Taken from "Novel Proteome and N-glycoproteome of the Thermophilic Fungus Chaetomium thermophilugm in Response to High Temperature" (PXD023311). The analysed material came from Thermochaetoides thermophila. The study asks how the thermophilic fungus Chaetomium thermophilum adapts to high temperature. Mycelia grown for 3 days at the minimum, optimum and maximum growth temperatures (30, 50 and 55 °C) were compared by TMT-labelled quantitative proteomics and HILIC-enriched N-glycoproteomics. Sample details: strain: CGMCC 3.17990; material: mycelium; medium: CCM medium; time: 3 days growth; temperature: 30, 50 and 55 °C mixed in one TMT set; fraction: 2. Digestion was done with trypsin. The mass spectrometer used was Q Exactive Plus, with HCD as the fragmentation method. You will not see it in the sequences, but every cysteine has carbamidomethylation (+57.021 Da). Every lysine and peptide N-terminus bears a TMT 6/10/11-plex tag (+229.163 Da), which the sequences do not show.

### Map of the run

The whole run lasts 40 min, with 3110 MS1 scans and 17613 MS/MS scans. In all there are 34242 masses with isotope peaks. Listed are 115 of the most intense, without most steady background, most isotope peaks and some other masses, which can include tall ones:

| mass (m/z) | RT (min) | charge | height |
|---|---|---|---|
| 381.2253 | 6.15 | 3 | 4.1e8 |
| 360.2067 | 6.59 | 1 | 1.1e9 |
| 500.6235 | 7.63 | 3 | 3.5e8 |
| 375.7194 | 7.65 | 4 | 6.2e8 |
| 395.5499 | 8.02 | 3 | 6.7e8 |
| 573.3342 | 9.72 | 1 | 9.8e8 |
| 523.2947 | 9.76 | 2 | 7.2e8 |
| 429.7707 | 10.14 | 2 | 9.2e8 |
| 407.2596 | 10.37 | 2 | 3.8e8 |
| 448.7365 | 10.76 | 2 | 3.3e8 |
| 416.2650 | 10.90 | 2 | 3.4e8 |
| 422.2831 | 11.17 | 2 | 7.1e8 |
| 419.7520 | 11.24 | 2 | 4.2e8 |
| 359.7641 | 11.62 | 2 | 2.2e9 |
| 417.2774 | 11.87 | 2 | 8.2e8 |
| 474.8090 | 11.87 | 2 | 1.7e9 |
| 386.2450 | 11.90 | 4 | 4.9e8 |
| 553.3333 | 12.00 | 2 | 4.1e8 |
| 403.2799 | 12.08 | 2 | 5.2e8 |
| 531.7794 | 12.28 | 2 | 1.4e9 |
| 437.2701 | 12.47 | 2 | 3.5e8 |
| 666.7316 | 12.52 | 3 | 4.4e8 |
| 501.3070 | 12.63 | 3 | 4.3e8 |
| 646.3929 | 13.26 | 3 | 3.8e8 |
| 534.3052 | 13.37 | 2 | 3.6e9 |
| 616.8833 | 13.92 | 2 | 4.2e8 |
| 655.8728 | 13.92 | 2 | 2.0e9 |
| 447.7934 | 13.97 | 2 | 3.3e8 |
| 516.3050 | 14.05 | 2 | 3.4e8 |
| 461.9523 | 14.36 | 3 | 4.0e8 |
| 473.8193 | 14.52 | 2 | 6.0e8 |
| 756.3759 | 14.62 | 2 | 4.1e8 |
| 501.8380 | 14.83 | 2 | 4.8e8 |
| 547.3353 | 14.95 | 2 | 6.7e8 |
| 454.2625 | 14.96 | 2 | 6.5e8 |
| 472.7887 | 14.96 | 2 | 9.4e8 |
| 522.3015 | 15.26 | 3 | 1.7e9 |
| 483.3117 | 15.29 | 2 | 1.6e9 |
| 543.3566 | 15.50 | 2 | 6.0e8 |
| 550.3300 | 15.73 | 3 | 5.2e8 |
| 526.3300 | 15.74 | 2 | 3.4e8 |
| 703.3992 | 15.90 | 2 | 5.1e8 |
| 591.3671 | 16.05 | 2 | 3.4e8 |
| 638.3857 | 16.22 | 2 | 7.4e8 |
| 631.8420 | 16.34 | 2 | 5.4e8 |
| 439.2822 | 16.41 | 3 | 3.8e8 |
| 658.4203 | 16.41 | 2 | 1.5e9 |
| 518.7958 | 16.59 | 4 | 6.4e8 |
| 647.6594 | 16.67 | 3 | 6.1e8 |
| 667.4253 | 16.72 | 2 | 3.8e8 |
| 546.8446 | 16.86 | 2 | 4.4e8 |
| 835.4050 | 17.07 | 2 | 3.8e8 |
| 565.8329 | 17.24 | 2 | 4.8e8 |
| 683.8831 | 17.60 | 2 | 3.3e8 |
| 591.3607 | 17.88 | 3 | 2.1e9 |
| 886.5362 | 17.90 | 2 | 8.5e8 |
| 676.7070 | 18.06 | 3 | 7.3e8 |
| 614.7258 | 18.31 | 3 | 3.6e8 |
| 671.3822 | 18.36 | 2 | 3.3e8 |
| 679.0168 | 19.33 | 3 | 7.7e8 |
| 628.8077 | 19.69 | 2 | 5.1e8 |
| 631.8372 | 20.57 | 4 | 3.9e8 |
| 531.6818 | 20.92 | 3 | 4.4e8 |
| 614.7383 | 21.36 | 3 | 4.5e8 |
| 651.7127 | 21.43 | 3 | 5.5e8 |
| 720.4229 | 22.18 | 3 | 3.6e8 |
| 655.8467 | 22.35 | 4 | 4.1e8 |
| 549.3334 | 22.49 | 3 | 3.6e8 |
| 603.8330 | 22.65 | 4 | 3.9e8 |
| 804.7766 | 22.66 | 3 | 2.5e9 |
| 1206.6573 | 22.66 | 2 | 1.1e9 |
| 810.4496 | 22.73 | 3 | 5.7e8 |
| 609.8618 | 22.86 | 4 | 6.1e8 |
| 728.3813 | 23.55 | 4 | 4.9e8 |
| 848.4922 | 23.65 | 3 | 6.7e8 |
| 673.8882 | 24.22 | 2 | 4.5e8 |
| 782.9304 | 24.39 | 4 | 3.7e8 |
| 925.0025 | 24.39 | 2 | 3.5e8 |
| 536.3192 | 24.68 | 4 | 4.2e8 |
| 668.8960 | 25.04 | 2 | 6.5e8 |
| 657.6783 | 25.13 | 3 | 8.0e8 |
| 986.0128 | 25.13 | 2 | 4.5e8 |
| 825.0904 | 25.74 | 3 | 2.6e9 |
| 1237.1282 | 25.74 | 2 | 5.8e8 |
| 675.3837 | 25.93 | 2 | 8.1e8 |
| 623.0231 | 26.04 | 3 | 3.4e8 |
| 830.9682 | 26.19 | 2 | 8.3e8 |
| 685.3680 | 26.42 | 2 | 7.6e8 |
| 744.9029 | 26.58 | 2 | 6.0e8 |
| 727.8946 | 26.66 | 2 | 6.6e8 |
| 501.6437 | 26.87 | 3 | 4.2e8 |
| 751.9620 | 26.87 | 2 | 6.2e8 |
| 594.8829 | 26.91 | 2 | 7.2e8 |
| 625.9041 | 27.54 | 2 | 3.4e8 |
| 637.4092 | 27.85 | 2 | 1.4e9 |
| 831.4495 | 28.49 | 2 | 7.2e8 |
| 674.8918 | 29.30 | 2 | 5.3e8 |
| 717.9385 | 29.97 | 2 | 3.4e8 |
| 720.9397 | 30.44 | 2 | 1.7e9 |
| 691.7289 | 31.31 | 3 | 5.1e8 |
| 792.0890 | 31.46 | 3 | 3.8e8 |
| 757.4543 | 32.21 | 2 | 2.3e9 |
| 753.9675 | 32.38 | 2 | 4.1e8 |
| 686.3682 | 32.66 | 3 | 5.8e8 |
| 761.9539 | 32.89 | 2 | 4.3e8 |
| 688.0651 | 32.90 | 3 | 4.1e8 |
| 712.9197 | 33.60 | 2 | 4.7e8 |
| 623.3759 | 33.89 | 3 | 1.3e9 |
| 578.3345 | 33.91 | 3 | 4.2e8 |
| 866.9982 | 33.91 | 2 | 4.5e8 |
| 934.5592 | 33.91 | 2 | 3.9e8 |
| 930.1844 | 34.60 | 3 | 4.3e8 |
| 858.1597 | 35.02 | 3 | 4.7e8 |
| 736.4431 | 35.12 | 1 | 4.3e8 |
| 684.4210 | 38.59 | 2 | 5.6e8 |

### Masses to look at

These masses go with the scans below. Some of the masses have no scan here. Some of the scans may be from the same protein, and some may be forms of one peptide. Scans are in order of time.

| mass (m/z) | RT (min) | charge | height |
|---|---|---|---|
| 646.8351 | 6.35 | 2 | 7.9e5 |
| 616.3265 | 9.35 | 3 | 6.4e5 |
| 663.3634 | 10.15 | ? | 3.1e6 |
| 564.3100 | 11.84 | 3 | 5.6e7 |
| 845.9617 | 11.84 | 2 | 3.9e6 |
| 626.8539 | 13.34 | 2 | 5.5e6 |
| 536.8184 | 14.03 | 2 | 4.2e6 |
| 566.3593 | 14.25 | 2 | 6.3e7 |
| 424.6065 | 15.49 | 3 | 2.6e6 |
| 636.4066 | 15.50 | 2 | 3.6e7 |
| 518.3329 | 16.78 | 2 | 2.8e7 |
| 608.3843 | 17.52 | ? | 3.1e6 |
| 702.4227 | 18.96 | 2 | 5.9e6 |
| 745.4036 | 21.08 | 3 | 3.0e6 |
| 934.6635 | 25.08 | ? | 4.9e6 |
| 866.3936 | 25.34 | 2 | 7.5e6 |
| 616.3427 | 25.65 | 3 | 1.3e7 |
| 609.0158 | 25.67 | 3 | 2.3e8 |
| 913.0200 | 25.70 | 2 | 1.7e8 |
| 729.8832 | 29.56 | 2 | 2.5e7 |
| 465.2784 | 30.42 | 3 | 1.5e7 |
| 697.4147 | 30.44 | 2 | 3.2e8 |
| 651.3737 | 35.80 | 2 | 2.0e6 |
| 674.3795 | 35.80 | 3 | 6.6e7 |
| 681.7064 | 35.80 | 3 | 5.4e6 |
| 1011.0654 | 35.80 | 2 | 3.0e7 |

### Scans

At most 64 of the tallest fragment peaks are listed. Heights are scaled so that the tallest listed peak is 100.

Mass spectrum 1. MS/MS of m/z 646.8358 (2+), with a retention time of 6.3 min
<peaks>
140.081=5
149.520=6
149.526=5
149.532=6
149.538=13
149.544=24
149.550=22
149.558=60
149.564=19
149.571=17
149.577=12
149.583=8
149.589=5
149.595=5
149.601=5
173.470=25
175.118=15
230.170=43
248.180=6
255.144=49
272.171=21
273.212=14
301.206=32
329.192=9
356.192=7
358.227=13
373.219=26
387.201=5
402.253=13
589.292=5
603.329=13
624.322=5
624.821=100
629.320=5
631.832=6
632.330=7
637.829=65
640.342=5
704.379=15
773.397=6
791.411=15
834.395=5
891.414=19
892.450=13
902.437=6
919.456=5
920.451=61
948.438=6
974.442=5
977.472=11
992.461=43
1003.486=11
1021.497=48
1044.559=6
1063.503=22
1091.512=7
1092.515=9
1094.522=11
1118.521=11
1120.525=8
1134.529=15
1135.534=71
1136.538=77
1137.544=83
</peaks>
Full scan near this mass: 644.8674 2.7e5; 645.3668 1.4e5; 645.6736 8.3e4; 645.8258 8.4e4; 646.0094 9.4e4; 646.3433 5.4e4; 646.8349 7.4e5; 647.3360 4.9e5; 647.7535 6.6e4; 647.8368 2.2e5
Sequence: ATGGSTSETPR
How sure: 99%
Fragment assignments:
- 175.118: y1+
- 230.170: whole tag
- 255.144: y2-NH3+
- 272.171: y2+
- 273.212: a1+
- 301.206: b1+
- 356.192: y3-NH3+
- 373.219: y3+
- 402.253: b2+
- 589.292: y5+
- 603.329: b5+
- 637.829: precursor-H2O++
- 704.379: b6+
- 773.397: b7-H2O+
- 791.411: b7+
- 834.395: y8+
- 891.414: y9+
- 892.450: a8+
- 902.437: b8-H2O+
- 920.451: b8+
- 974.442: y10-H2O+
- 992.461: y10+
- 1003.486: b9-H2O+
- 1021.497: b9+

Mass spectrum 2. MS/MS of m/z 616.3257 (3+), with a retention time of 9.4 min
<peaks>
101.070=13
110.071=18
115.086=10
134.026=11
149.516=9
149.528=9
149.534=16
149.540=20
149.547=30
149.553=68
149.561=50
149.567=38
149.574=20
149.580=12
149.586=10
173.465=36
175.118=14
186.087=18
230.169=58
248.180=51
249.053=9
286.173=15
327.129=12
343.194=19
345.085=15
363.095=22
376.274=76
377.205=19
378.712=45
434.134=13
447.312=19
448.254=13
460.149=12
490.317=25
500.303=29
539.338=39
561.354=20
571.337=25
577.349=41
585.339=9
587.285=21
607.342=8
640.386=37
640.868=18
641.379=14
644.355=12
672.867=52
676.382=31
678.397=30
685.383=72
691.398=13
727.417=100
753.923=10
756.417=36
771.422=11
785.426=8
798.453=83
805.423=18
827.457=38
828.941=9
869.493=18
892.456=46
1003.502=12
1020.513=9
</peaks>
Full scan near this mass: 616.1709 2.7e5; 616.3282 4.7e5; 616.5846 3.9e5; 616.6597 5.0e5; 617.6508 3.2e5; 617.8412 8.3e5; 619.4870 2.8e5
Sequence: QAAANAAQSEDNAK
How sure: 99%
Fragment assignments:
- 101.070: imm. Q
- 230.169: whole tag
- 376.274: y1+
- 447.312: y2+
- 500.303: b3+
- 561.354: y3+
- 571.337: b4+
- 676.382: y4+
- 685.383: b5+
- 756.417: b6+
- 805.423: y5+
- 827.457: b7+
- 892.456: y6+
- 1020.513: y7+

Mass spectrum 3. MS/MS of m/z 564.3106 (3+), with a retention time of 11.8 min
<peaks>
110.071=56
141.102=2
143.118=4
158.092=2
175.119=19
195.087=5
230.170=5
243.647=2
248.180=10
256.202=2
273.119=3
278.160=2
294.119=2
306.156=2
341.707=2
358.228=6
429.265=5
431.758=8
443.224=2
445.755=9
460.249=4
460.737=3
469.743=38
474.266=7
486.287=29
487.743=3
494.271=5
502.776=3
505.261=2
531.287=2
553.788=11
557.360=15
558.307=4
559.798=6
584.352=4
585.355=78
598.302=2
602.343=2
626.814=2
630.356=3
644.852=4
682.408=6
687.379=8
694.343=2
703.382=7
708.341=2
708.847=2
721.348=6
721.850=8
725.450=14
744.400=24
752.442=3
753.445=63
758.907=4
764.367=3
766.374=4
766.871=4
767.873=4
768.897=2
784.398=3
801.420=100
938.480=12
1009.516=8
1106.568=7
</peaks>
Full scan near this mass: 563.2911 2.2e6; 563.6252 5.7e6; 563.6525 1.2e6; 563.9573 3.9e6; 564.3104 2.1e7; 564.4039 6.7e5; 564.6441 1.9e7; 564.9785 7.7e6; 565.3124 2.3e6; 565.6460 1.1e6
Sequence: QAGVPAHGGGGIGLDR
How sure: 99%
Fragment assignments:
- 110.071: imm. H
- 158.092: y1-NH3+
- 175.119: y1+
- 195.087: internal HG
- 230.170: whole tag
- 273.119: y2-NH3+
- 306.156: internal PAH
- 358.228: b1+
- 429.265: b2+
- 443.224: y4-NH3+
- 445.755: b7++
- 460.249: y4+
- 460.737: y10-H2O++
- 469.743: y10++
- 474.266: b8++
- 486.287: b3+
- 502.776: b9++
- 505.261: y11++
- 531.287: b10++
- 553.788: y12++
- 557.360: a4+
- 558.307: precursor-H2O+++
- 559.798: b11++
- 585.355: b4+
- 630.356: y6+
- 644.852: b13++
- 682.408: b5+
- 687.379: y7+
- 725.450: a6+
- 744.400: y8+
- 753.445: b6+
- 758.907: b15++
- 784.398: y9-NH3+
- 801.420: y9+
- 938.480: y10+
- 1009.516: y11+
- 1106.568: y12+

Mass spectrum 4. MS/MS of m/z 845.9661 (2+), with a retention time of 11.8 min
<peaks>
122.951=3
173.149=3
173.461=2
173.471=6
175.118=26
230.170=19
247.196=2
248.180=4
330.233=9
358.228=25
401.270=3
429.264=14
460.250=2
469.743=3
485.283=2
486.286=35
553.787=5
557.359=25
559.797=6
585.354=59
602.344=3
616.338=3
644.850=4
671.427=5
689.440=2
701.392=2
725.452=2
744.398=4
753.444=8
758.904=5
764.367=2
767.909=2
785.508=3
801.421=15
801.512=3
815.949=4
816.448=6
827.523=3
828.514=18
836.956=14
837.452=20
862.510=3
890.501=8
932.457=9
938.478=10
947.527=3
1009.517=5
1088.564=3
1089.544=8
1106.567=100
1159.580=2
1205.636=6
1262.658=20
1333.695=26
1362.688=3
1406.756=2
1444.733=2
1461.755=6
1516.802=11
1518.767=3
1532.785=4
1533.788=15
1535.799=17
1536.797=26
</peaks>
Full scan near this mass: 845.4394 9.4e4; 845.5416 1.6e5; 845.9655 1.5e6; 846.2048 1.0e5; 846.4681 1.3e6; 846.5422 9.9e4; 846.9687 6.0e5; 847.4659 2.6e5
The same neutral mass as scan 3, in a different charge state and at about the same time. The peaks in common include scan 3's y4+, y8+, y9+, y10+, y10++, y11+, y12+ and y12++.
Sequence: QAGVPAHGGGGIGLDR
How sure: 90%
Fragment assignments:
- 175.118: y1+
- 230.170: whole tag
- 330.233: a1+
- 358.228: b1+
- 401.270: a2+
- 429.264: b2+
- 460.250: y4+
- 469.743: y10++
- 486.286: b3+
- 553.787: y12++
- 557.359: a4+
- 559.797: b11++
- 585.354: b4+
- 616.338: b12++
- 644.850: b13++
- 701.392: b14++
- 725.452: a6+
- 744.398: y8+
- 753.444: b6+
- 758.904: b15++
- 801.421: y9+
- 836.956: precursor-H2O++
- 837.452: precursor-NH3++
- 862.510: a7+
- 890.501: b7+
- 938.478: y10+
- 947.527: b8+
- 1009.517: y11+
- 1088.564: y12-H2O+
- 1089.544: y12-NH3+
- 1106.567: y12+
- 1205.636: y13+
- 1262.658: y14+
- 1333.695: y15+
- 1516.802: b15+

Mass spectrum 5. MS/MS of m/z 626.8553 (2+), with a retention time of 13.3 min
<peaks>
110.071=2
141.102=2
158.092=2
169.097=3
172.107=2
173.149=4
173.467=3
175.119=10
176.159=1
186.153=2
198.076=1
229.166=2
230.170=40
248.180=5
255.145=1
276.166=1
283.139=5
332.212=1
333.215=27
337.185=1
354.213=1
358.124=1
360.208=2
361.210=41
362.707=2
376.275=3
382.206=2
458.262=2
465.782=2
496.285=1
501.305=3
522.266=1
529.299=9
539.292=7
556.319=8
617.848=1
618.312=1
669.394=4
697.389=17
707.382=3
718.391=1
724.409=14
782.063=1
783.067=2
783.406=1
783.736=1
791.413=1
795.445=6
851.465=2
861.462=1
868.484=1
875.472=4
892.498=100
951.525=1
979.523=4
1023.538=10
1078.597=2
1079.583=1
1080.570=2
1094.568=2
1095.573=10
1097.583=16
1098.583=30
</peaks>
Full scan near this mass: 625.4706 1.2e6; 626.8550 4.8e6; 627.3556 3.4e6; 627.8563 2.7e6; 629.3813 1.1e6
Sequence: MPAPAPGQVR
How sure: 99%
Fragment assignments:
- 141.102: internal PA-CO
- 158.092: y1-NH3+
- 169.097: internal PA
- 175.119: y1+
- 230.170: whole tag
- 283.139: internal PGQ
- 333.215: a1+
- 337.185: internal PAPA
- 361.210: b1+
- 362.707: y7++
- 382.206: internal PGQV
- 458.262: b2+
- 501.305: a3+
- 529.299: b3+
- 539.292: y5-NH3+
- 556.319: y5+
- 617.848: precursor-H2O++
- 669.394: a5+
- 697.389: b5+
- 707.382: y7-NH3+
- 724.409: y7+
- 795.445: y8+
- 851.465: b7+
- 875.472: y9-NH3+
- 892.498: y9+
- 951.525: a8+
- 979.523: b8+
- 1078.597: b9+

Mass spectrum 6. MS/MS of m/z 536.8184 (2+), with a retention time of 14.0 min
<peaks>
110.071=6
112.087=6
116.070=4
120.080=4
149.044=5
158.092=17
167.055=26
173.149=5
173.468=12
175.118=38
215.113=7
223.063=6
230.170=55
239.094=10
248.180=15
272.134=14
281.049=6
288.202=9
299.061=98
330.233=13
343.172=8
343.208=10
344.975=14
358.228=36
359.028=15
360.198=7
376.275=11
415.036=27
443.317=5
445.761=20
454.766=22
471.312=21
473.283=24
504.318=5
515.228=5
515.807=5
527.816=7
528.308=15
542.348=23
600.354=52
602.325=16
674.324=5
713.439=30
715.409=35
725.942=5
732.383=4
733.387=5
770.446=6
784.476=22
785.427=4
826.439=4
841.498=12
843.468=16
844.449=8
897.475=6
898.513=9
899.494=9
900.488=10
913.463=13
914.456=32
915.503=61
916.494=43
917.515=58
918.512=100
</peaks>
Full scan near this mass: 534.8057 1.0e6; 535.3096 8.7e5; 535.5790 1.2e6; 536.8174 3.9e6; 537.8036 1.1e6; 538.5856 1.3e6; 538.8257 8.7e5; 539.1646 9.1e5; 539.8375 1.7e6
Sequence: QIEIAGGR
How sure: 99%
Fragment assignments:
- 112.087: imm. R-NH3
- 158.092: y1-NH3+
- 175.118: y1+
- 215.113: y2-NH3+
- 230.170: whole tag
- 272.134: y3-NH3+
- 330.233: a1+
- 343.172: y4-NH3+
- 358.228: b1+
- 360.198: y4+
- 443.317: a2+
- 471.312: b2+
- 473.283: y5+
- 527.816: precursor-H2O++
- 528.308: precursor-NH3++
- 600.354: b3+
- 602.325: y6+
- 713.439: b4+
- 715.409: y7+
- 784.476: b5+
- 841.498: b6+
- 898.513: b7+

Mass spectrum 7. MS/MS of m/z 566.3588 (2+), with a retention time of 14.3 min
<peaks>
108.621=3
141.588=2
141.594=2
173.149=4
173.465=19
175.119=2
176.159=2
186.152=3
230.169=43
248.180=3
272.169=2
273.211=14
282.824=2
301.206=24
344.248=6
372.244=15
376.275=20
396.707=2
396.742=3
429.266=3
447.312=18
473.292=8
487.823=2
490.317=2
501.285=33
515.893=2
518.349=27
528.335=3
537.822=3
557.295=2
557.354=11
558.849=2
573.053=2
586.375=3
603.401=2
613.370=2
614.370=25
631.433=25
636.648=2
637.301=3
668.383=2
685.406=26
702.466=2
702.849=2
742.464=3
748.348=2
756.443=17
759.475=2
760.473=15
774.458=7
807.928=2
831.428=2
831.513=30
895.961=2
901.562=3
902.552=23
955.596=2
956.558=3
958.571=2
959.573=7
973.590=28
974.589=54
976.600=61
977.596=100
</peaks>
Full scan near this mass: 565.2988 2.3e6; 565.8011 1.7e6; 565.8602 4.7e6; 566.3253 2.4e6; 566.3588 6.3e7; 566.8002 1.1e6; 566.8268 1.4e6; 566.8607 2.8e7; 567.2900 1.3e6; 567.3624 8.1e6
Sequence: AAELAAK
How sure: 99%
Fragment assignments:
- 230.169: whole tag
- 273.211: a1+
- 301.206: b1+
- 344.248: a2+
- 372.244: b2+
- 376.275: y1+
- 447.312: y2+
- 473.292: a3+
- 501.285: b3+
- 518.349: y3+
- 557.354: precursor-H2O++
- 586.375: a4+
- 614.370: b4+
- 631.433: y4+
- 685.406: b5+
- 742.464: y5-H2O+
- 756.443: b6+
- 760.473: y5+
- 831.513: y6+

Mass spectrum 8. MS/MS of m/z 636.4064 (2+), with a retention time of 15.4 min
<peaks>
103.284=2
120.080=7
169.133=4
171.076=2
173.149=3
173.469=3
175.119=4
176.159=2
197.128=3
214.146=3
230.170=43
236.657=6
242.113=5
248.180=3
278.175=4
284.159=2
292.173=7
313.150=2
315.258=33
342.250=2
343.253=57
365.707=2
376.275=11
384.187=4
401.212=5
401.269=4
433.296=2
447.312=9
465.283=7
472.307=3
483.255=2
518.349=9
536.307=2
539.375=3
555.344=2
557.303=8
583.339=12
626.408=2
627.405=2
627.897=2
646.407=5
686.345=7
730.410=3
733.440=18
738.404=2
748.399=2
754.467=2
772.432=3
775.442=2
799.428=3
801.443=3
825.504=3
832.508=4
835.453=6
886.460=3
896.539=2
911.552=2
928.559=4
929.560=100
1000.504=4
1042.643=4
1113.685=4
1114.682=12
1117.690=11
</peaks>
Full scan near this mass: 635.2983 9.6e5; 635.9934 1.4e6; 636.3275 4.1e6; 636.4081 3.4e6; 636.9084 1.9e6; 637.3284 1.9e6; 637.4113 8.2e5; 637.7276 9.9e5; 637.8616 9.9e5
Sequence: IPVSQAAK
How sure: 99%
Fragment assignments:
- 169.133: internal PV-CO
- 197.128: internal PV
- 230.170: whole tag
- 284.159: internal PVS
- 315.258: a1+
- 343.253: b1+
- 376.275: y1+
- 447.312: y2+
- 465.283: y7++
- 483.255: internal PVSQA
- 518.349: y3+
- 539.375: b3+
- 626.408: b4+
- 627.405: precursor-H2O++
- 627.897: precursor-NH3++
- 646.407: y4+
- 733.440: y5+
- 754.467: b5+
- 825.504: b6+
- 832.508: y6+
- 896.539: b7+
- 911.552: y7-H2O+
- 929.560: y7+

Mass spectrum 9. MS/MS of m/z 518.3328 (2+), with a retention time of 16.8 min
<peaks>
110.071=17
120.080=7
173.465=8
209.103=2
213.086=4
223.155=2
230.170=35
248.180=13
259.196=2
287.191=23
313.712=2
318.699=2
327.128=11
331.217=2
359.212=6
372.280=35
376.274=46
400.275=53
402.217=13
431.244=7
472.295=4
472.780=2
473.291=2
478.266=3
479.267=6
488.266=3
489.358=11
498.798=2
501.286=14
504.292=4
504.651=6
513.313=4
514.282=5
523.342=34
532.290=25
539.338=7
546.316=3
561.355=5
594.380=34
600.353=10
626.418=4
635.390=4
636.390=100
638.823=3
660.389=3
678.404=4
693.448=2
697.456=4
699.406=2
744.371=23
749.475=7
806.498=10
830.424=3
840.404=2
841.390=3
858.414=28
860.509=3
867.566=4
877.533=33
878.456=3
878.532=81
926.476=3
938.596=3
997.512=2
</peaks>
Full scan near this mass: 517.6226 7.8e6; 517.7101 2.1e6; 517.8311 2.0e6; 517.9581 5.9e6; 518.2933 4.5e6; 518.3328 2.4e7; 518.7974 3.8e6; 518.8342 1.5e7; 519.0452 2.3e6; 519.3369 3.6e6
Sequence: no confident match
A peptide near this m/z would explain some peaks: GDVVPNDAHAAVAHLK, charge 4, m/z 518.80; its peaks: y1+ 376.274, b2+ 402.217, y2+ 489.358, b3+ 501.286, b4+ 600.353, y3+ 626.418, y4+ 697.456, y6+ 867.566, b7+ 926.476, y7+ 938.596, b8+ 997.512

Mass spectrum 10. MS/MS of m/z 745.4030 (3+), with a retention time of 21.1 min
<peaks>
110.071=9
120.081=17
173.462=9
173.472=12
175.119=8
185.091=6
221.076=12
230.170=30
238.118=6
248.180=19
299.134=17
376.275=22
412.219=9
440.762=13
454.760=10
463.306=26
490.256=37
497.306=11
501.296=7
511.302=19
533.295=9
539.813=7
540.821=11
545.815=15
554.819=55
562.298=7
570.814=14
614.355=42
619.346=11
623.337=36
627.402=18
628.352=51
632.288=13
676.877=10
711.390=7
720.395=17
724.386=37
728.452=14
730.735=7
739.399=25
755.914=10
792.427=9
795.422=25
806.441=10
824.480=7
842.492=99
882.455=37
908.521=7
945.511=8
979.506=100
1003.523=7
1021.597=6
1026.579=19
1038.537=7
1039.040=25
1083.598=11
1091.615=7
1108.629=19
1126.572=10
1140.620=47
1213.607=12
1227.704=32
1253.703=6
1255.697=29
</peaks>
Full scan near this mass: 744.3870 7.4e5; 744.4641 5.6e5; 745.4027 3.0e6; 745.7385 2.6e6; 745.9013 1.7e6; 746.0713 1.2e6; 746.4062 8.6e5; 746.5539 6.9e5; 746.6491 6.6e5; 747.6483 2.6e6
Sequence: DRPPNVLSFPSATCSK
How sure: 99%
Fragment assignments:
- 120.081: imm. F
- 185.091: internal PS
- 230.170: whole tag
- 376.275: y1+
- 454.760: b6++
- 463.306: y2+
- 490.256: y7++
- 501.296: b2+
- 511.302: b7++
- 545.815: b8-H2O++
- 554.819: b8++
- 619.346: b9-H2O++
- 623.337: y3+
- 628.352: b9++
- 676.877: b10++
- 711.390: b11-H2O++
- 720.395: b11++
- 724.386: y4+
- 739.399: precursor-H2O+++
- 755.914: b12++
- 795.422: y5+
- 806.441: b13++
- 882.455: y6+
- 908.521: b6+
- 945.511: y15++
- 979.506: y7+
- 1021.597: b7+
- 1108.629: b8+
- 1126.572: y8+
- 1213.607: y9+
- 1227.704: a9+
- 1255.697: b9+

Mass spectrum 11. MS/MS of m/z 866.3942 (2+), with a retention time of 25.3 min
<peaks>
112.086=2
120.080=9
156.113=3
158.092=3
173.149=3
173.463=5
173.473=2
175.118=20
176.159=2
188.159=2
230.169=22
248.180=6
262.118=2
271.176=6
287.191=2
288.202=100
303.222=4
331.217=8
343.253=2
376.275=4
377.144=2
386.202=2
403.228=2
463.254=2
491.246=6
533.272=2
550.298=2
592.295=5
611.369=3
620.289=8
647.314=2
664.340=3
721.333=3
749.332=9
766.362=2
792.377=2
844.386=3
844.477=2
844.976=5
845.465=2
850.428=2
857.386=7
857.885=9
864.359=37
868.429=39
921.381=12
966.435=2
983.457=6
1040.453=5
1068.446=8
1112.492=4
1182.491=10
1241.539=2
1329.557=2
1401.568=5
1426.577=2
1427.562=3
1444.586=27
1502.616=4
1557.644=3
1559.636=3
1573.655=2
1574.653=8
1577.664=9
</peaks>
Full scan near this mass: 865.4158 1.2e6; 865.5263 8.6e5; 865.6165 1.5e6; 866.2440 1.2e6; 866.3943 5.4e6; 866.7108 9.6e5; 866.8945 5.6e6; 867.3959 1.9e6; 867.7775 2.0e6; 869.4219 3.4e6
Sequence: TCEEN[Deamidated]GFNFDLR
How sure: 99%
Fragment assignments:
- 112.086: imm. R-NH3
- 120.080: imm. F
- 158.092: y1-NH3+
- 175.118: y1+
- 230.169: whole tag
- 262.118: internal FN
- 271.176: y2-NH3+
- 288.202: y2+
- 303.222: a1+
- 331.217: b1+
- 377.144: internal NFD
- 386.202: y3-NH3+
- 403.228: y3+
- 463.254: a2+
- 491.246: b2+
- 533.272: y4-NH3+
- 550.298: y4+
- 592.295: a3+
- 620.289: b3+
- 647.314: y5-NH3+
- 664.340: y5+
- 721.333: a4+
- 749.332: b4+
- 857.386: precursor-H2O++
- 857.885: precursor-NH3++
- 864.359: b5+
- 868.429: y7+
- 921.381: b6+
- 966.435: y8-NH3+
- 983.457: y8+
- 1040.453: a7+
- 1068.446: b7+
- 1112.492: y9+
- 1182.491: b8+
- 1241.539: y10+
- 1329.557: b9+
- 1401.568: y11+
- 1426.577: b10-H2O+
- 1427.562: b10-NH3+
- 1444.586: b10+

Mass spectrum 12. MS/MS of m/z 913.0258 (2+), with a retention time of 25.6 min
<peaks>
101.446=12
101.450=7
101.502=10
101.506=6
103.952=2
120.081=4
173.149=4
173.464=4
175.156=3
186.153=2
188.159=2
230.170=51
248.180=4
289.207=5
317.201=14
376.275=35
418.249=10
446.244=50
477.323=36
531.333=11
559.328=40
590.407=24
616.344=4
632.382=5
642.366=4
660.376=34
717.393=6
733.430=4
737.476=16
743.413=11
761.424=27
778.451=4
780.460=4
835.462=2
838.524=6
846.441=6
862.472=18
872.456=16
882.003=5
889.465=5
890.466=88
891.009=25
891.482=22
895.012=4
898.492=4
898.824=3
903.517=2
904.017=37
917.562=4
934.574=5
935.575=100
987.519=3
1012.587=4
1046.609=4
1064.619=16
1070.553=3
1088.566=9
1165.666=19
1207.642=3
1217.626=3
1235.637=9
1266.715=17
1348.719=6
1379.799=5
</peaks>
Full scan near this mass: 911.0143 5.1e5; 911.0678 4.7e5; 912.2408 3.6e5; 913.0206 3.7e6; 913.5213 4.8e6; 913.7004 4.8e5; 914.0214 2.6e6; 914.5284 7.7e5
Sequence: SELTTEPTFLTK
How sure: 90%
Fragment assignments:
- 120.081: imm. F
- 230.170: whole tag
- 289.207: a1+
- 317.201: b1+
- 376.275: y1+
- 418.249: a2+
- 446.244: b2+
- 477.323: y2+
- 531.333: a3+
- 559.328: b3+
- 590.407: y3+
- 632.382: a4+
- 642.366: b4-H2O+
- 660.376: b4+
- 733.430: a5+
- 737.476: y4+
- 743.413: b5-H2O+
- 761.424: b5+
- 838.524: y5+
- 862.472: a6+
- 872.456: b6-H2O+
- 890.466: b6+
- 904.017: precursor-H2O++
- 917.562: y6-H2O+
- 935.575: y6+
- 987.519: b7+
- 1046.609: y7-H2O+
- 1064.619: y7+
- 1070.553: b8-H2O+
- 1088.566: b8+
- 1165.666: y8+
- 1207.642: a9+
- 1217.626: b9-H2O+
- 1235.637: b9+
- 1266.715: y9+
- 1348.719: b10+
- 1379.799: y10+

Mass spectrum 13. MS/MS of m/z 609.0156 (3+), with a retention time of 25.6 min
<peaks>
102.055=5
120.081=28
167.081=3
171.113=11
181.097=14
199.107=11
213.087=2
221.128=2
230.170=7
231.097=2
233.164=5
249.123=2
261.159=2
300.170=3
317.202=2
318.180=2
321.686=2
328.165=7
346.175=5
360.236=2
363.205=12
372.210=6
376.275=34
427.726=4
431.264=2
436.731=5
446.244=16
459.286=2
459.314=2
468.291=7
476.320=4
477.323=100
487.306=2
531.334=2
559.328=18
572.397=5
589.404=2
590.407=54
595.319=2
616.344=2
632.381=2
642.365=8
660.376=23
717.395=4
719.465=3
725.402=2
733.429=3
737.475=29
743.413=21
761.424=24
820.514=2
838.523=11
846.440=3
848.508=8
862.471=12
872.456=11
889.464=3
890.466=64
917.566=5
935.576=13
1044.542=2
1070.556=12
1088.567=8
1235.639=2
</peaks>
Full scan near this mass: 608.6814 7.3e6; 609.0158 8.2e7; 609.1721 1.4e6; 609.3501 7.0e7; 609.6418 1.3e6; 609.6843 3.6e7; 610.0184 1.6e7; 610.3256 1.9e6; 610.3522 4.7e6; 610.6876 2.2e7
The same neutral mass as scan 12, at another charge and at about the same time. Recurring here: that scan's b8+, b9+, y1+, y2+, y3+, y4+, y5+ and y6+.
Sequence: SELTTEPTFLTK
How sure: 99%
Fragment assignments:
- 102.055: imm. E
- 120.081: imm. F
- 171.113: internal PT-CO
- 181.097: internal PT-H2O
- 199.107: internal PT
- 213.087: internal TE-H2O
- 221.128: internal TF-CO
- 230.170: whole tag
- 231.097: internal TE
- 233.164: internal FL-CO
- 249.123: internal TF
- 261.159: internal FL
- 317.202: b1+
- 328.165: internal PTF-H2O
- 346.175: internal PTF
- 360.236: y4-H2O++
- 376.275: y1+
- 446.244: b2+
- 459.286: y6-H2O++
- 459.314: y2-H2O+
- 468.291: y6++
- 477.323: y2+
- 531.334: a3+
- 559.328: b3+
- 572.397: y3-H2O+
- 590.407: y3+
- 632.381: a4+
- 642.365: b4-H2O+
- 660.376: b4+
- 719.465: y4-H2O+
- 733.429: a5+
- 737.475: y4+
- 743.413: b5-H2O+
- 761.424: b5+
- 820.514: y5-H2O+
- 838.523: y5+
- 862.471: a6+
- 872.456: b6-H2O+
- 890.466: b6+
- 917.566: y6-H2O+
- 935.576: y6+
- 1070.556: b8-H2O+
- 1088.567: b8+
- 1235.639: b9+

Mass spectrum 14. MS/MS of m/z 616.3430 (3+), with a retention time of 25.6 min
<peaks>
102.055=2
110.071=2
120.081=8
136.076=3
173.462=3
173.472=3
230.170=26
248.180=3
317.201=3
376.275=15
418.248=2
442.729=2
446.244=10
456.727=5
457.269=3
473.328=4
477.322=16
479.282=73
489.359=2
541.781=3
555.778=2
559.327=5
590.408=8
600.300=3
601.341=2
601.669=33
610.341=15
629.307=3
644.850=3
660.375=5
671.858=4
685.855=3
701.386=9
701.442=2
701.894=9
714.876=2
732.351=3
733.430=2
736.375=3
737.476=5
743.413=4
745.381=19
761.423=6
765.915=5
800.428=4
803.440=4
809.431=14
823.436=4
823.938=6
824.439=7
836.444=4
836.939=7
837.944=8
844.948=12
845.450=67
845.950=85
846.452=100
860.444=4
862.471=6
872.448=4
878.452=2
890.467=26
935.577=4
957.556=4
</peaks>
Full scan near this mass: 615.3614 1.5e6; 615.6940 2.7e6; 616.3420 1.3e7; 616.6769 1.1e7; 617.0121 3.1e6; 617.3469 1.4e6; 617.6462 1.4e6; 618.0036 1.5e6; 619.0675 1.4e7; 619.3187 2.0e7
Sequence: no confident match

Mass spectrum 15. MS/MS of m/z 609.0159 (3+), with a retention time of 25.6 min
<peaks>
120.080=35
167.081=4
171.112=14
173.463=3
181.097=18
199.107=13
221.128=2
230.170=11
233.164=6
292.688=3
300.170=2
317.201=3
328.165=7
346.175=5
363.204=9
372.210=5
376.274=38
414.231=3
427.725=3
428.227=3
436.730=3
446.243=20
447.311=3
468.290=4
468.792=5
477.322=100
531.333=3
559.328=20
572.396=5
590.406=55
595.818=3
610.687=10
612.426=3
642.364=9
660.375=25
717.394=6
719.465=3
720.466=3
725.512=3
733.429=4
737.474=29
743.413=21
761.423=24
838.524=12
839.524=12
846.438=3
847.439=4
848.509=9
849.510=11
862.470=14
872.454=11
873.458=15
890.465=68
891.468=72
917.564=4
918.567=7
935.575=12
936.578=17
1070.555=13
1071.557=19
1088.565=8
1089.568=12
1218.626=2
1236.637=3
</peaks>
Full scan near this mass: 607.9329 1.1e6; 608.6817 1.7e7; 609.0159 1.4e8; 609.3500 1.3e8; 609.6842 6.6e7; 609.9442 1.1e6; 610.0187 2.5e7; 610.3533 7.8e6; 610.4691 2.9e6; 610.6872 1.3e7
Same precursor as scan 13 and at about the same time. The peaks in common include scan 13's b8+, y1+, y2+, y3+, y4+, y5+, y6+ and y6++.
Sequence: SELTTEPTFLTK
How sure: 99%
Fragment assignments:
- 120.080: imm. F
- 171.112: internal PT-CO
- 181.097: internal PT-H2O
- 199.107: internal PT
- 230.170: whole tag
- 317.201: b1+
- 328.165: internal PTF-H2O
- 346.175: internal PTF
- 376.274: y1+
- 446.243: b2+
- 468.290: y6++
- 477.322: y2+
- 531.333: a3+
- 559.328: b3+
- 572.396: y3-H2O+
- 590.406: y3+
- 642.364: b4-H2O+
- 660.375: b4+
- 719.465: y4-H2O+
- 733.429: a5+
- 737.474: y4+
- 743.413: b5-H2O+
- 761.423: b5+
- 838.524: y5+
- 839.524: y5+ isotope
- 862.470: a6+
- 872.454: b6-H2O+
- 890.465: b6+
- 891.468: b6+ isotope
- 917.564: y6-H2O+
- 935.575: y6+
- 1070.555: b8-H2O+
- 1088.565: b8+

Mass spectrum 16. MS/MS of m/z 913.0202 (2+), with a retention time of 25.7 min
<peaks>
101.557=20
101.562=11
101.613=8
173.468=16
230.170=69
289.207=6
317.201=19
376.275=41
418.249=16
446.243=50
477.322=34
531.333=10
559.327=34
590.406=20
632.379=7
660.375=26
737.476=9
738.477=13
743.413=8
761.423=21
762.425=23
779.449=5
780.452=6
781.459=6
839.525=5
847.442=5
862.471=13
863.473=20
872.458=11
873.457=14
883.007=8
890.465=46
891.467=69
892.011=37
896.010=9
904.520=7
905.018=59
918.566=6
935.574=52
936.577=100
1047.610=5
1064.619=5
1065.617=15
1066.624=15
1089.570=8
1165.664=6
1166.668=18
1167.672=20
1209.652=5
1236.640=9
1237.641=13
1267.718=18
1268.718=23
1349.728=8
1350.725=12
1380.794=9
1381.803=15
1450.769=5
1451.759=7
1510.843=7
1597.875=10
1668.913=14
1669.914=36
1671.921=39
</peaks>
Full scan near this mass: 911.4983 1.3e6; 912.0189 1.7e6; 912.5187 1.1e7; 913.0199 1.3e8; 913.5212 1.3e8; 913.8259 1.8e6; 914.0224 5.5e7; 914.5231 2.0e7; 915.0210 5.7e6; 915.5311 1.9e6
Same neutral mass as scan 15, in a different charge state and at about the same time. The peaks in common include scan 15's b4+, b5+, b6+, y1+, y2+, y3+, y4+ and y6+.
Sequence: SELTTEPTFLTK
How sure: 99%
Fragment assignments:
- 230.170: whole tag
- 289.207: a1+
- 317.201: b1+
- 376.275: y1+
- 418.249: a2+
- 446.243: b2+
- 477.322: y2+
- 531.333: a3+
- 559.327: b3+
- 590.406: y3+
- 632.379: a4+
- 660.375: b4+
- 737.476: y4+
- 743.413: b5-H2O+
- 761.423: b5+
- 862.471: a6+
- 872.458: b6-H2O+
- 890.465: b6+
- 935.574: y6+
- 1064.619: y7+
- 1165.664: y8+

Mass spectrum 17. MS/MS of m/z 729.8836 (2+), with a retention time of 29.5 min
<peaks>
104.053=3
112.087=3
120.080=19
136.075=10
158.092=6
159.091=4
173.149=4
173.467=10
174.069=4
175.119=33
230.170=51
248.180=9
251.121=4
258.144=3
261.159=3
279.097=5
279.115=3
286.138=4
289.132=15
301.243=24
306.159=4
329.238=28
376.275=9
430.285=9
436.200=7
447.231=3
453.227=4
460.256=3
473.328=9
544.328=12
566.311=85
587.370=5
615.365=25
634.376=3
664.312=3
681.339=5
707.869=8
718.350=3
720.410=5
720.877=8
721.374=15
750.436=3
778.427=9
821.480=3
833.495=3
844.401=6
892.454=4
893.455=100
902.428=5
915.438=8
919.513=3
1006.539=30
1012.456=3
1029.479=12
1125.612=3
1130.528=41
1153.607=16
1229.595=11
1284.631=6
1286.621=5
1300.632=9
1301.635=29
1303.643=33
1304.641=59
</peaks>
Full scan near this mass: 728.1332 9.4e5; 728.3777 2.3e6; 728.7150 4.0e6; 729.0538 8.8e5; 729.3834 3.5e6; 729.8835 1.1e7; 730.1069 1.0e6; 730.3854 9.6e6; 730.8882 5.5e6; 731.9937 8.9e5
Sequence: VTNAYDLFMR
How sure: 99%
Fragment assignments:
- 104.053: imm. M
- 112.087: imm. R-NH3
- 120.080: imm. F
- 136.075: imm. Y
- 158.092: y1-NH3+
- 175.119: y1+
- 230.170: whole tag
- 251.121: internal FM-CO
- 261.159: internal LF
- 279.097: internal YD
- 279.115: internal FM
- 289.132: y2-NH3+
- 301.243: a1+
- 306.159: y2+
- 329.238: b1+
- 430.285: b2+
- 436.200: y3-NH3+
- 453.227: y3+
- 544.328: b3+
- 566.311: y4+
- 587.370: a4+
- 615.365: b4+
- 664.312: y5-NH3+
- 681.339: y5+
- 720.877: precursor-H2O++
- 721.374: precursor-NH3++
- 750.436: a5+
- 778.427: b5+
- 844.401: y6+
- 893.455: b6+
- 915.438: y7+
- 1006.539: b7+
- 1012.456: y8-NH3+
- 1029.479: y8+
- 1125.612: a8+
- 1130.528: y9+
- 1153.607: b8+

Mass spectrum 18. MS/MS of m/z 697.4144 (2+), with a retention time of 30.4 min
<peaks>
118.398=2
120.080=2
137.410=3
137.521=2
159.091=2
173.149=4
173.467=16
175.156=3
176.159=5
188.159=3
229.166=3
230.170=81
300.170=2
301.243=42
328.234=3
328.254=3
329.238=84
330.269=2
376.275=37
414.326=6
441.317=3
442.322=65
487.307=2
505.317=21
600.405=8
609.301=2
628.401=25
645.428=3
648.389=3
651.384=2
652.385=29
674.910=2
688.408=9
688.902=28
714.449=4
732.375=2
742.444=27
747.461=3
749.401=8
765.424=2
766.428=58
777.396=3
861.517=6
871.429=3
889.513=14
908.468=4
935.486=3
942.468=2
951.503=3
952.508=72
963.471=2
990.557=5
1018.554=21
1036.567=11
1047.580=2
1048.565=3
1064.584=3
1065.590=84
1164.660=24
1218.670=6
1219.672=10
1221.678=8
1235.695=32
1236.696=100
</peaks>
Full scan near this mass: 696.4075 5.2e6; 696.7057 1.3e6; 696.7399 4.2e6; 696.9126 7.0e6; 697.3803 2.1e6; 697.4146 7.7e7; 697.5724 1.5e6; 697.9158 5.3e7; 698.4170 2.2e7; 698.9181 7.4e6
Sequence: VLWNFEK
How sure: 99%
Fragment assignments:
- 120.080: imm. F
- 159.091: imm. W
- 230.170: whole tag
- 300.170: internal LW
- 301.243: a1+
- 329.238: b1+
- 376.275: y1+
- 414.326: a2+
- 442.322: b2+
- 487.307: y2-H2O+
- 505.317: y2+
- 600.405: a3+
- 628.401: b3+
- 652.385: y3+
- 688.408: precursor-H2O++
- 688.902: precursor-NH3++
- 714.449: a4+
- 742.444: b4+
- 749.401: y4-NH3+
- 766.428: y4+
- 861.517: a5+
- 889.513: b5+
- 935.486: y5-NH3+
- 952.508: y5+
- 990.557: a6+
- 1018.554: b6+
- 1047.580: y6-H2O+
- 1048.565: y6-NH3+
- 1065.590: y6+

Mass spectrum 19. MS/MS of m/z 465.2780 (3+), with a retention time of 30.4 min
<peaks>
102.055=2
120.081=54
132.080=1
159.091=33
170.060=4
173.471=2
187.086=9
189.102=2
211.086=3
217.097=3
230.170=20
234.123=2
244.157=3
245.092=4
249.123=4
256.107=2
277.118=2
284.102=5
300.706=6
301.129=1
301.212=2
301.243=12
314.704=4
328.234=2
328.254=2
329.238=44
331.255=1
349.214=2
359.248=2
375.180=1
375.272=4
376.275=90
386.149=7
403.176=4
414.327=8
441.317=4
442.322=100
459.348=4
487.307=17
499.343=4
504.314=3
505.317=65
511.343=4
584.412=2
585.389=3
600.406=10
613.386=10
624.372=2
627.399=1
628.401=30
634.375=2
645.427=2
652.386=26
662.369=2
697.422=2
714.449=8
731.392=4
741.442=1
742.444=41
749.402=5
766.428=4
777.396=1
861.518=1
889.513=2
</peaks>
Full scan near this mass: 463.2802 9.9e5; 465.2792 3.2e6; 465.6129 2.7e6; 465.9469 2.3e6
Same neutral mass as scan 18, in a different charge state and at about the same time. Shared peaks include scan 18's b2+, b3+, b4+, b5+, y1+, y2+, y3+ and y4+.
Sequence: VLWNFEK
How sure: 99%
Fragment assignments:
- 102.055: imm. E
- 120.081: imm. F
- 159.091: imm. W
- 230.170: whole tag
- 244.157: y2-H2O++
- 249.123: internal FE-CO
- 277.118: internal FE
- 301.129: internal WN
- 301.243: a1+
- 329.238: b1+
- 359.248: y1-NH3+
- 376.275: y1+
- 414.327: a2+
- 442.322: b2+
- 487.307: y2-H2O+
- 505.317: y2+
- 600.406: a3+
- 628.401: b3+
- 634.375: y3-H2O+
- 652.386: y3+
- 714.449: a4+
- 742.444: b4+
- 749.402: y4-NH3+
- 766.428: y4+
- 861.518: a5+
- 889.513: b5+

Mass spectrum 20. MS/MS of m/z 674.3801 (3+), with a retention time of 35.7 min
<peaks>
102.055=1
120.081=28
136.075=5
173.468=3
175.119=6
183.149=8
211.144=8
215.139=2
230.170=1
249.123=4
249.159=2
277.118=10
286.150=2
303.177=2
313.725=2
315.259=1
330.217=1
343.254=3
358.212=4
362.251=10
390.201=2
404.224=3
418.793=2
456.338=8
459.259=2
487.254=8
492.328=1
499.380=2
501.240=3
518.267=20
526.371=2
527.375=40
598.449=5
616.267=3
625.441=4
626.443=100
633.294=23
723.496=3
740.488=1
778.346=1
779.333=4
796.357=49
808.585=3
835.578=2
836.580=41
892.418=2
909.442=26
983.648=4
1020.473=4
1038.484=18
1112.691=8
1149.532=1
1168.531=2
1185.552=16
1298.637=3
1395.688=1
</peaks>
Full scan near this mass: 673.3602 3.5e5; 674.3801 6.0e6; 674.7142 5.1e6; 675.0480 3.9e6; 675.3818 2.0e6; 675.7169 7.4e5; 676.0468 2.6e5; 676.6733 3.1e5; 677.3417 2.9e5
Sequence: LLAVPLFELYDNTQR
How sure: 99%
Fragment assignments:
- 102.055: imm. E
- 120.081: imm. F
- 136.075: imm. Y
- 175.119: y1+
- 183.149: internal PL-CO
- 211.144: internal PL
- 230.170: whole tag
- 249.123: internal FE-CO
- 277.118: internal FE
- 286.150: y2-NH3+
- 303.177: y2+
- 315.259: a1+
- 343.254: b1+
- 358.212: internal PLF
- 390.201: internal LFE
- 404.224: y3+
- 456.338: b2+
- 487.254: internal PLFE
- 499.380: a3+
- 501.240: y4-NH3+
- 518.267: y4+
- 527.375: b3+
- 598.449: a4+
- 616.267: y5-NH3+
- 626.443: b4+
- 633.294: y5+
- 723.496: b5+
- 778.346: y6-H2O+
- 779.333: y6-NH3+
- 796.357: y6+
- 808.585: a6+
- 836.580: b6+
- 892.418: y7-NH3+
- 909.442: y7+
- 983.648: b7+
- 1020.473: y8-H2O+
- 1038.484: y8+
- 1112.691: b8+
- 1168.531: y9-NH3+
- 1185.552: y9+
- 1298.637: y10+
- 1395.688: y11+

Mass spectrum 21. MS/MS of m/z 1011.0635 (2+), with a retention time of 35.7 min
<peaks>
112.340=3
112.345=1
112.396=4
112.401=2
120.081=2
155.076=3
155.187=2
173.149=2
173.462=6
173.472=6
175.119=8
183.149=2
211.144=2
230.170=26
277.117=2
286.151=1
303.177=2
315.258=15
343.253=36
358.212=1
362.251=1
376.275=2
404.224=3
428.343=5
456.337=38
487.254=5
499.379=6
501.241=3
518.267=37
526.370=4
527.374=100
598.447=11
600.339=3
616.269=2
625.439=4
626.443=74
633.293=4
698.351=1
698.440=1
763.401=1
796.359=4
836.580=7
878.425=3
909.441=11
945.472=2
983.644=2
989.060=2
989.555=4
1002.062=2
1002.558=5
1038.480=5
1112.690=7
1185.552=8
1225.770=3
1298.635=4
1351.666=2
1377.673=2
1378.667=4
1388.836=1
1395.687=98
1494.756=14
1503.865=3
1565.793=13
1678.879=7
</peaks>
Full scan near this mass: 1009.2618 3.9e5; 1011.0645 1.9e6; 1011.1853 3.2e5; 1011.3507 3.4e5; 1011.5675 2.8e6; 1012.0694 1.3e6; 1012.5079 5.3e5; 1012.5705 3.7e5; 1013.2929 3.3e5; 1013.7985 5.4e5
The same neutral mass as scan 20, in a different charge state and at about the same time. The peaks in common include scan 20's y4+, y5+, y6+, y7+, y8+, y9+, y10+ and y11+.
Sequence: LLAVPLFELYDNTQR
How sure: 99%
Fragment assignments:
- 120.081: imm. F
- 175.119: y1+
- 183.149: internal PL-CO
- 211.144: internal PL
- 230.170: whole tag
- 277.117: internal FE
- 286.151: y2-NH3+
- 303.177: y2+
- 315.258: a1+
- 343.253: b1+
- 358.212: internal PLF
- 404.224: y3+
- 428.343: a2+
- 456.337: b2+
- 487.254: internal PLFE
- 499.379: a3+
- 501.241: y4-NH3+
- 518.267: y4+
- 527.374: b3+
- 598.447: a4+
- 600.339: internal PLFEL
- 616.269: y5-NH3+
- 626.443: b4+
- 633.293: y5+
- 698.351: y11++
- 763.401: internal PLFELY
- 796.359: y6+
- 836.580: b6+
- 909.441: y7+
- 983.644: b7+
- 1002.062: precursor-H2O++
- 1002.558: precursor-NH3++
- 1038.480: y8+
- 1112.690: b8+
- 1185.552: y9+
- 1225.770: b9+
- 1298.635: y10+
- 1377.673: y11-H2O+
- 1378.667: y11-NH3+
- 1388.836: b10+
- 1395.687: y11+
- 1494.756: y12+
- 1503.865: b11+
- 1565.793: y13+
- 1678.879: y14+

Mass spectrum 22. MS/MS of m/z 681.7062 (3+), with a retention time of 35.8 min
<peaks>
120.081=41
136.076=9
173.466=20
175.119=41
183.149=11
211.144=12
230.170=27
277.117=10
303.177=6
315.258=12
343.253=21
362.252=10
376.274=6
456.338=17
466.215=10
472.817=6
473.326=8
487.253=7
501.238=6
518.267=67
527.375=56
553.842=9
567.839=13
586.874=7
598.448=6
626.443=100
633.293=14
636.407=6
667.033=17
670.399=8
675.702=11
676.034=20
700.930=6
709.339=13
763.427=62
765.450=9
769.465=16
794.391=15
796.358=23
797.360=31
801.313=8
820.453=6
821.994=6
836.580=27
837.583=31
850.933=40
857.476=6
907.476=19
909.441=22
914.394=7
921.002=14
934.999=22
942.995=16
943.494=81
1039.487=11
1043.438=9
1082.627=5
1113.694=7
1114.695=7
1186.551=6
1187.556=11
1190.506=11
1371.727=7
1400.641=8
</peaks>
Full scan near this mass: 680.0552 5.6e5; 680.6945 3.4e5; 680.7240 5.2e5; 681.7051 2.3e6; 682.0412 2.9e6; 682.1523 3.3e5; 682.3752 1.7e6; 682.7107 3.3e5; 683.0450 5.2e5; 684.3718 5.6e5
Against scan 20, the neutral mass is about 21.98 Da heavier. Shared peaks include that scan's b4+, b6+, y1+, y2+, y4+, y5+, y6+ and y7+.
Sequence: LLAVPLFELYDNTQR with a sodium ion in place of a proton (+21.982 Da) (unlocalised)
How sure: 90%
Fragment assignments:
- 120.081: imm. F
- 136.076: imm. Y
- 175.119: y1+
- 183.149: internal PL-CO
- 211.144: internal PL
- 230.170: whole tag
- 303.177: y2+
- 315.258: a1+
- 343.253: b1+
- 456.338: b2+
- 501.238: y4-NH3+
- 518.267: y4+
- 527.375: b3+
- 598.448: a4+
- 626.443: b4+
- 633.293: y5+
- 675.702: precursor-H2O+++
- 676.034: precursor-NH3+++
- 709.339: y11++
- 794.391: y13++
- 796.358: y6+
- 836.580: b6+
- 850.933: y14++
- 909.441: y7+
- 1043.438: y8-NH3+
- 1190.506: y9-NH3+
- 1400.641: y11-NH3+

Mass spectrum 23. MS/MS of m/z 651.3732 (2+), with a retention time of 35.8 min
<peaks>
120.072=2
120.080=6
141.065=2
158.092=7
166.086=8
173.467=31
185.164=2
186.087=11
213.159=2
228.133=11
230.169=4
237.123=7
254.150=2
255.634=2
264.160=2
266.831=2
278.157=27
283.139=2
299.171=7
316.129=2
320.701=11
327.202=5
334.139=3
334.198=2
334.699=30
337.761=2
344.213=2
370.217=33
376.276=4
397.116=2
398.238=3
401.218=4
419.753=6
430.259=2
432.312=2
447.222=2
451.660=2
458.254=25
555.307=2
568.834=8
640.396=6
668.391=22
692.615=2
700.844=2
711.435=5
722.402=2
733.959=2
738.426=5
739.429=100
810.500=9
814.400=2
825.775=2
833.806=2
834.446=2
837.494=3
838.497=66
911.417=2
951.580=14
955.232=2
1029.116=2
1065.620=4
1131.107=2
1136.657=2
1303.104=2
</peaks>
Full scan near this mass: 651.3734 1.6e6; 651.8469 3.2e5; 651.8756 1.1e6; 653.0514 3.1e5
Sequence: NNPLAVLNAF
How sure: 99%
Fragment assignments:
- 120.080: imm. F
- 158.092: internal NA-CO
- 166.086: y1+
- 185.164: internal VL-CO
- 186.087: internal NA
- 213.159: internal VL
- 228.133: internal LN
- 230.169: whole tag
- 237.123: y2+
- 299.171: internal LNA
- 327.202: internal VLN
- 334.139: y3-NH3+
- 344.213: b1+
- 398.238: internal AVLN
- 430.259: a2+
- 447.222: y4-NH3+
- 458.254: b2+
- 555.307: b3+
- 640.396: a4+
- 668.391: b4+
- 711.435: a5+
- 722.402: b5-NH3+
- 739.429: b5+
- 810.500: a6+
- 838.497: b6+
- 951.580: b7+
- 1065.620: b8+
- 1136.657: b9+

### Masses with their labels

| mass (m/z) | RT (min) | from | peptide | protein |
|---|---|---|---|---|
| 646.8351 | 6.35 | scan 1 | ATGGSTSETPR | Trehalase (G0SCB0) |
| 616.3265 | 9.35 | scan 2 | QAAANAAQSEDNAK | Probable aspartate--tRNA ligase, cytoplasmic (G0S1S7) |
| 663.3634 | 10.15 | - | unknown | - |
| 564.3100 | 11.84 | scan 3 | QAGVPAHGGGGIGLDR | Probable aspartate--tRNA ligase, cytoplasmic (G0S1S7) |
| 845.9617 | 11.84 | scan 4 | QAGVPAHGGGGIGLDR | Probable aspartate--tRNA ligase, cytoplasmic (G0S1S7) |
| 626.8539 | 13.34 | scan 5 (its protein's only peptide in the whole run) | MPAPAPGQVR | non-specific serine/threonine protein kinase (G0SDV7) (rests on one peptide) |
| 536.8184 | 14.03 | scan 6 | QIEIAGGR | Probable aspartate--tRNA ligase, cytoplasmic (G0S1S7) |
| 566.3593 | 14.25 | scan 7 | AAELAAK | Probable aspartate--tRNA ligase, cytoplasmic (G0S1S7) |
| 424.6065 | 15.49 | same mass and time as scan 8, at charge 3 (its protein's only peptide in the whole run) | IPVSQAAK | Guanine nucleotide-binding protein subunit gamma (G0SHB0) (rests on one peptide) |
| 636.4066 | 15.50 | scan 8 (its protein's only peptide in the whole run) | IPVSQAAK | Guanine nucleotide-binding protein subunit gamma (G0SHB0) (rests on one peptide) |
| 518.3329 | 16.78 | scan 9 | unknown | - |
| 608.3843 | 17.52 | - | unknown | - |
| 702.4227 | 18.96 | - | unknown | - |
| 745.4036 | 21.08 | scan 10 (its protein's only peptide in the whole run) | DRPPNVLSFPSATCSK | Transcriptional activator (G0S1V4) (rests on one peptide) |
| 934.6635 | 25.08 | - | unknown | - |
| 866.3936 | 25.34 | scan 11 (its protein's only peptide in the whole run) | TCEEN[Deamidated]GFNFDLR | Methylenetetrahydrofolate dehydrogenase [NAD(+)] (G0S093) (rests on one peptide) |
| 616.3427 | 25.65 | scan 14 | unknown | - |
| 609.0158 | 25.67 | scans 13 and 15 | SELTTEPTFLTK | Trehalase (G0SCB0) |
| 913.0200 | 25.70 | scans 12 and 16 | SELTTEPTFLTK | Trehalase (G0SCB0) |
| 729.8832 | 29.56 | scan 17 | VTNAYDLFMR | Probable aspartate--tRNA ligase, cytoplasmic (G0S1S7) |
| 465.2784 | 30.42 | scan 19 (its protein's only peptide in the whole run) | VLWNFEK | Glutathione peroxidase (G0S830) (rests on one peptide) |
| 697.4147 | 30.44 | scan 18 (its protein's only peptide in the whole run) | VLWNFEK | Glutathione peroxidase (G0S830) (rests on one peptide) |
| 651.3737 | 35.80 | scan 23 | NNPLAVLNAF | Trehalase (G0SCB0) |
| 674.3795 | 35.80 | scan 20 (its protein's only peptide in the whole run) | LLAVPLFELYDNTQR | Cleavage and polyadenylation specificity factor subunit 5 (G0S693) (rests on one peptide) |
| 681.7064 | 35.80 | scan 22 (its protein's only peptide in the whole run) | LLAVPLFELYDNTQR and a sodium ion in place of a proton (+21.982 Da), position not fixed by the fragments | Cleavage and polyadenylation specificity factor subunit 5 (G0S693) (rests on one peptide) |
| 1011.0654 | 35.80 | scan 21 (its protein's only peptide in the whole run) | LLAVPLFELYDNTQR | Cleavage and polyadenylation specificity factor subunit 5 (G0S693) (rests on one peptide) |

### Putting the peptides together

- Scans 1, 12, 13, 15, 16 and 23: 3 peptides of Trehalase (CTHT_0056580, G0SCB0, Chaetomium thermophilum). These scans cover residues 108-119, 483-492 and 572-582 of its 709 residues.
- Scans 2, 3, 4, 6, 7 and 17: 5 peptides of Probable aspartate--tRNA ligase, cytoplasmic (CTHT_0014660, G0S1S7, Chaetomium thermophilum). These scans cover residues 71-91, 343-350, 506-515 and 557-572 of its 598 residues.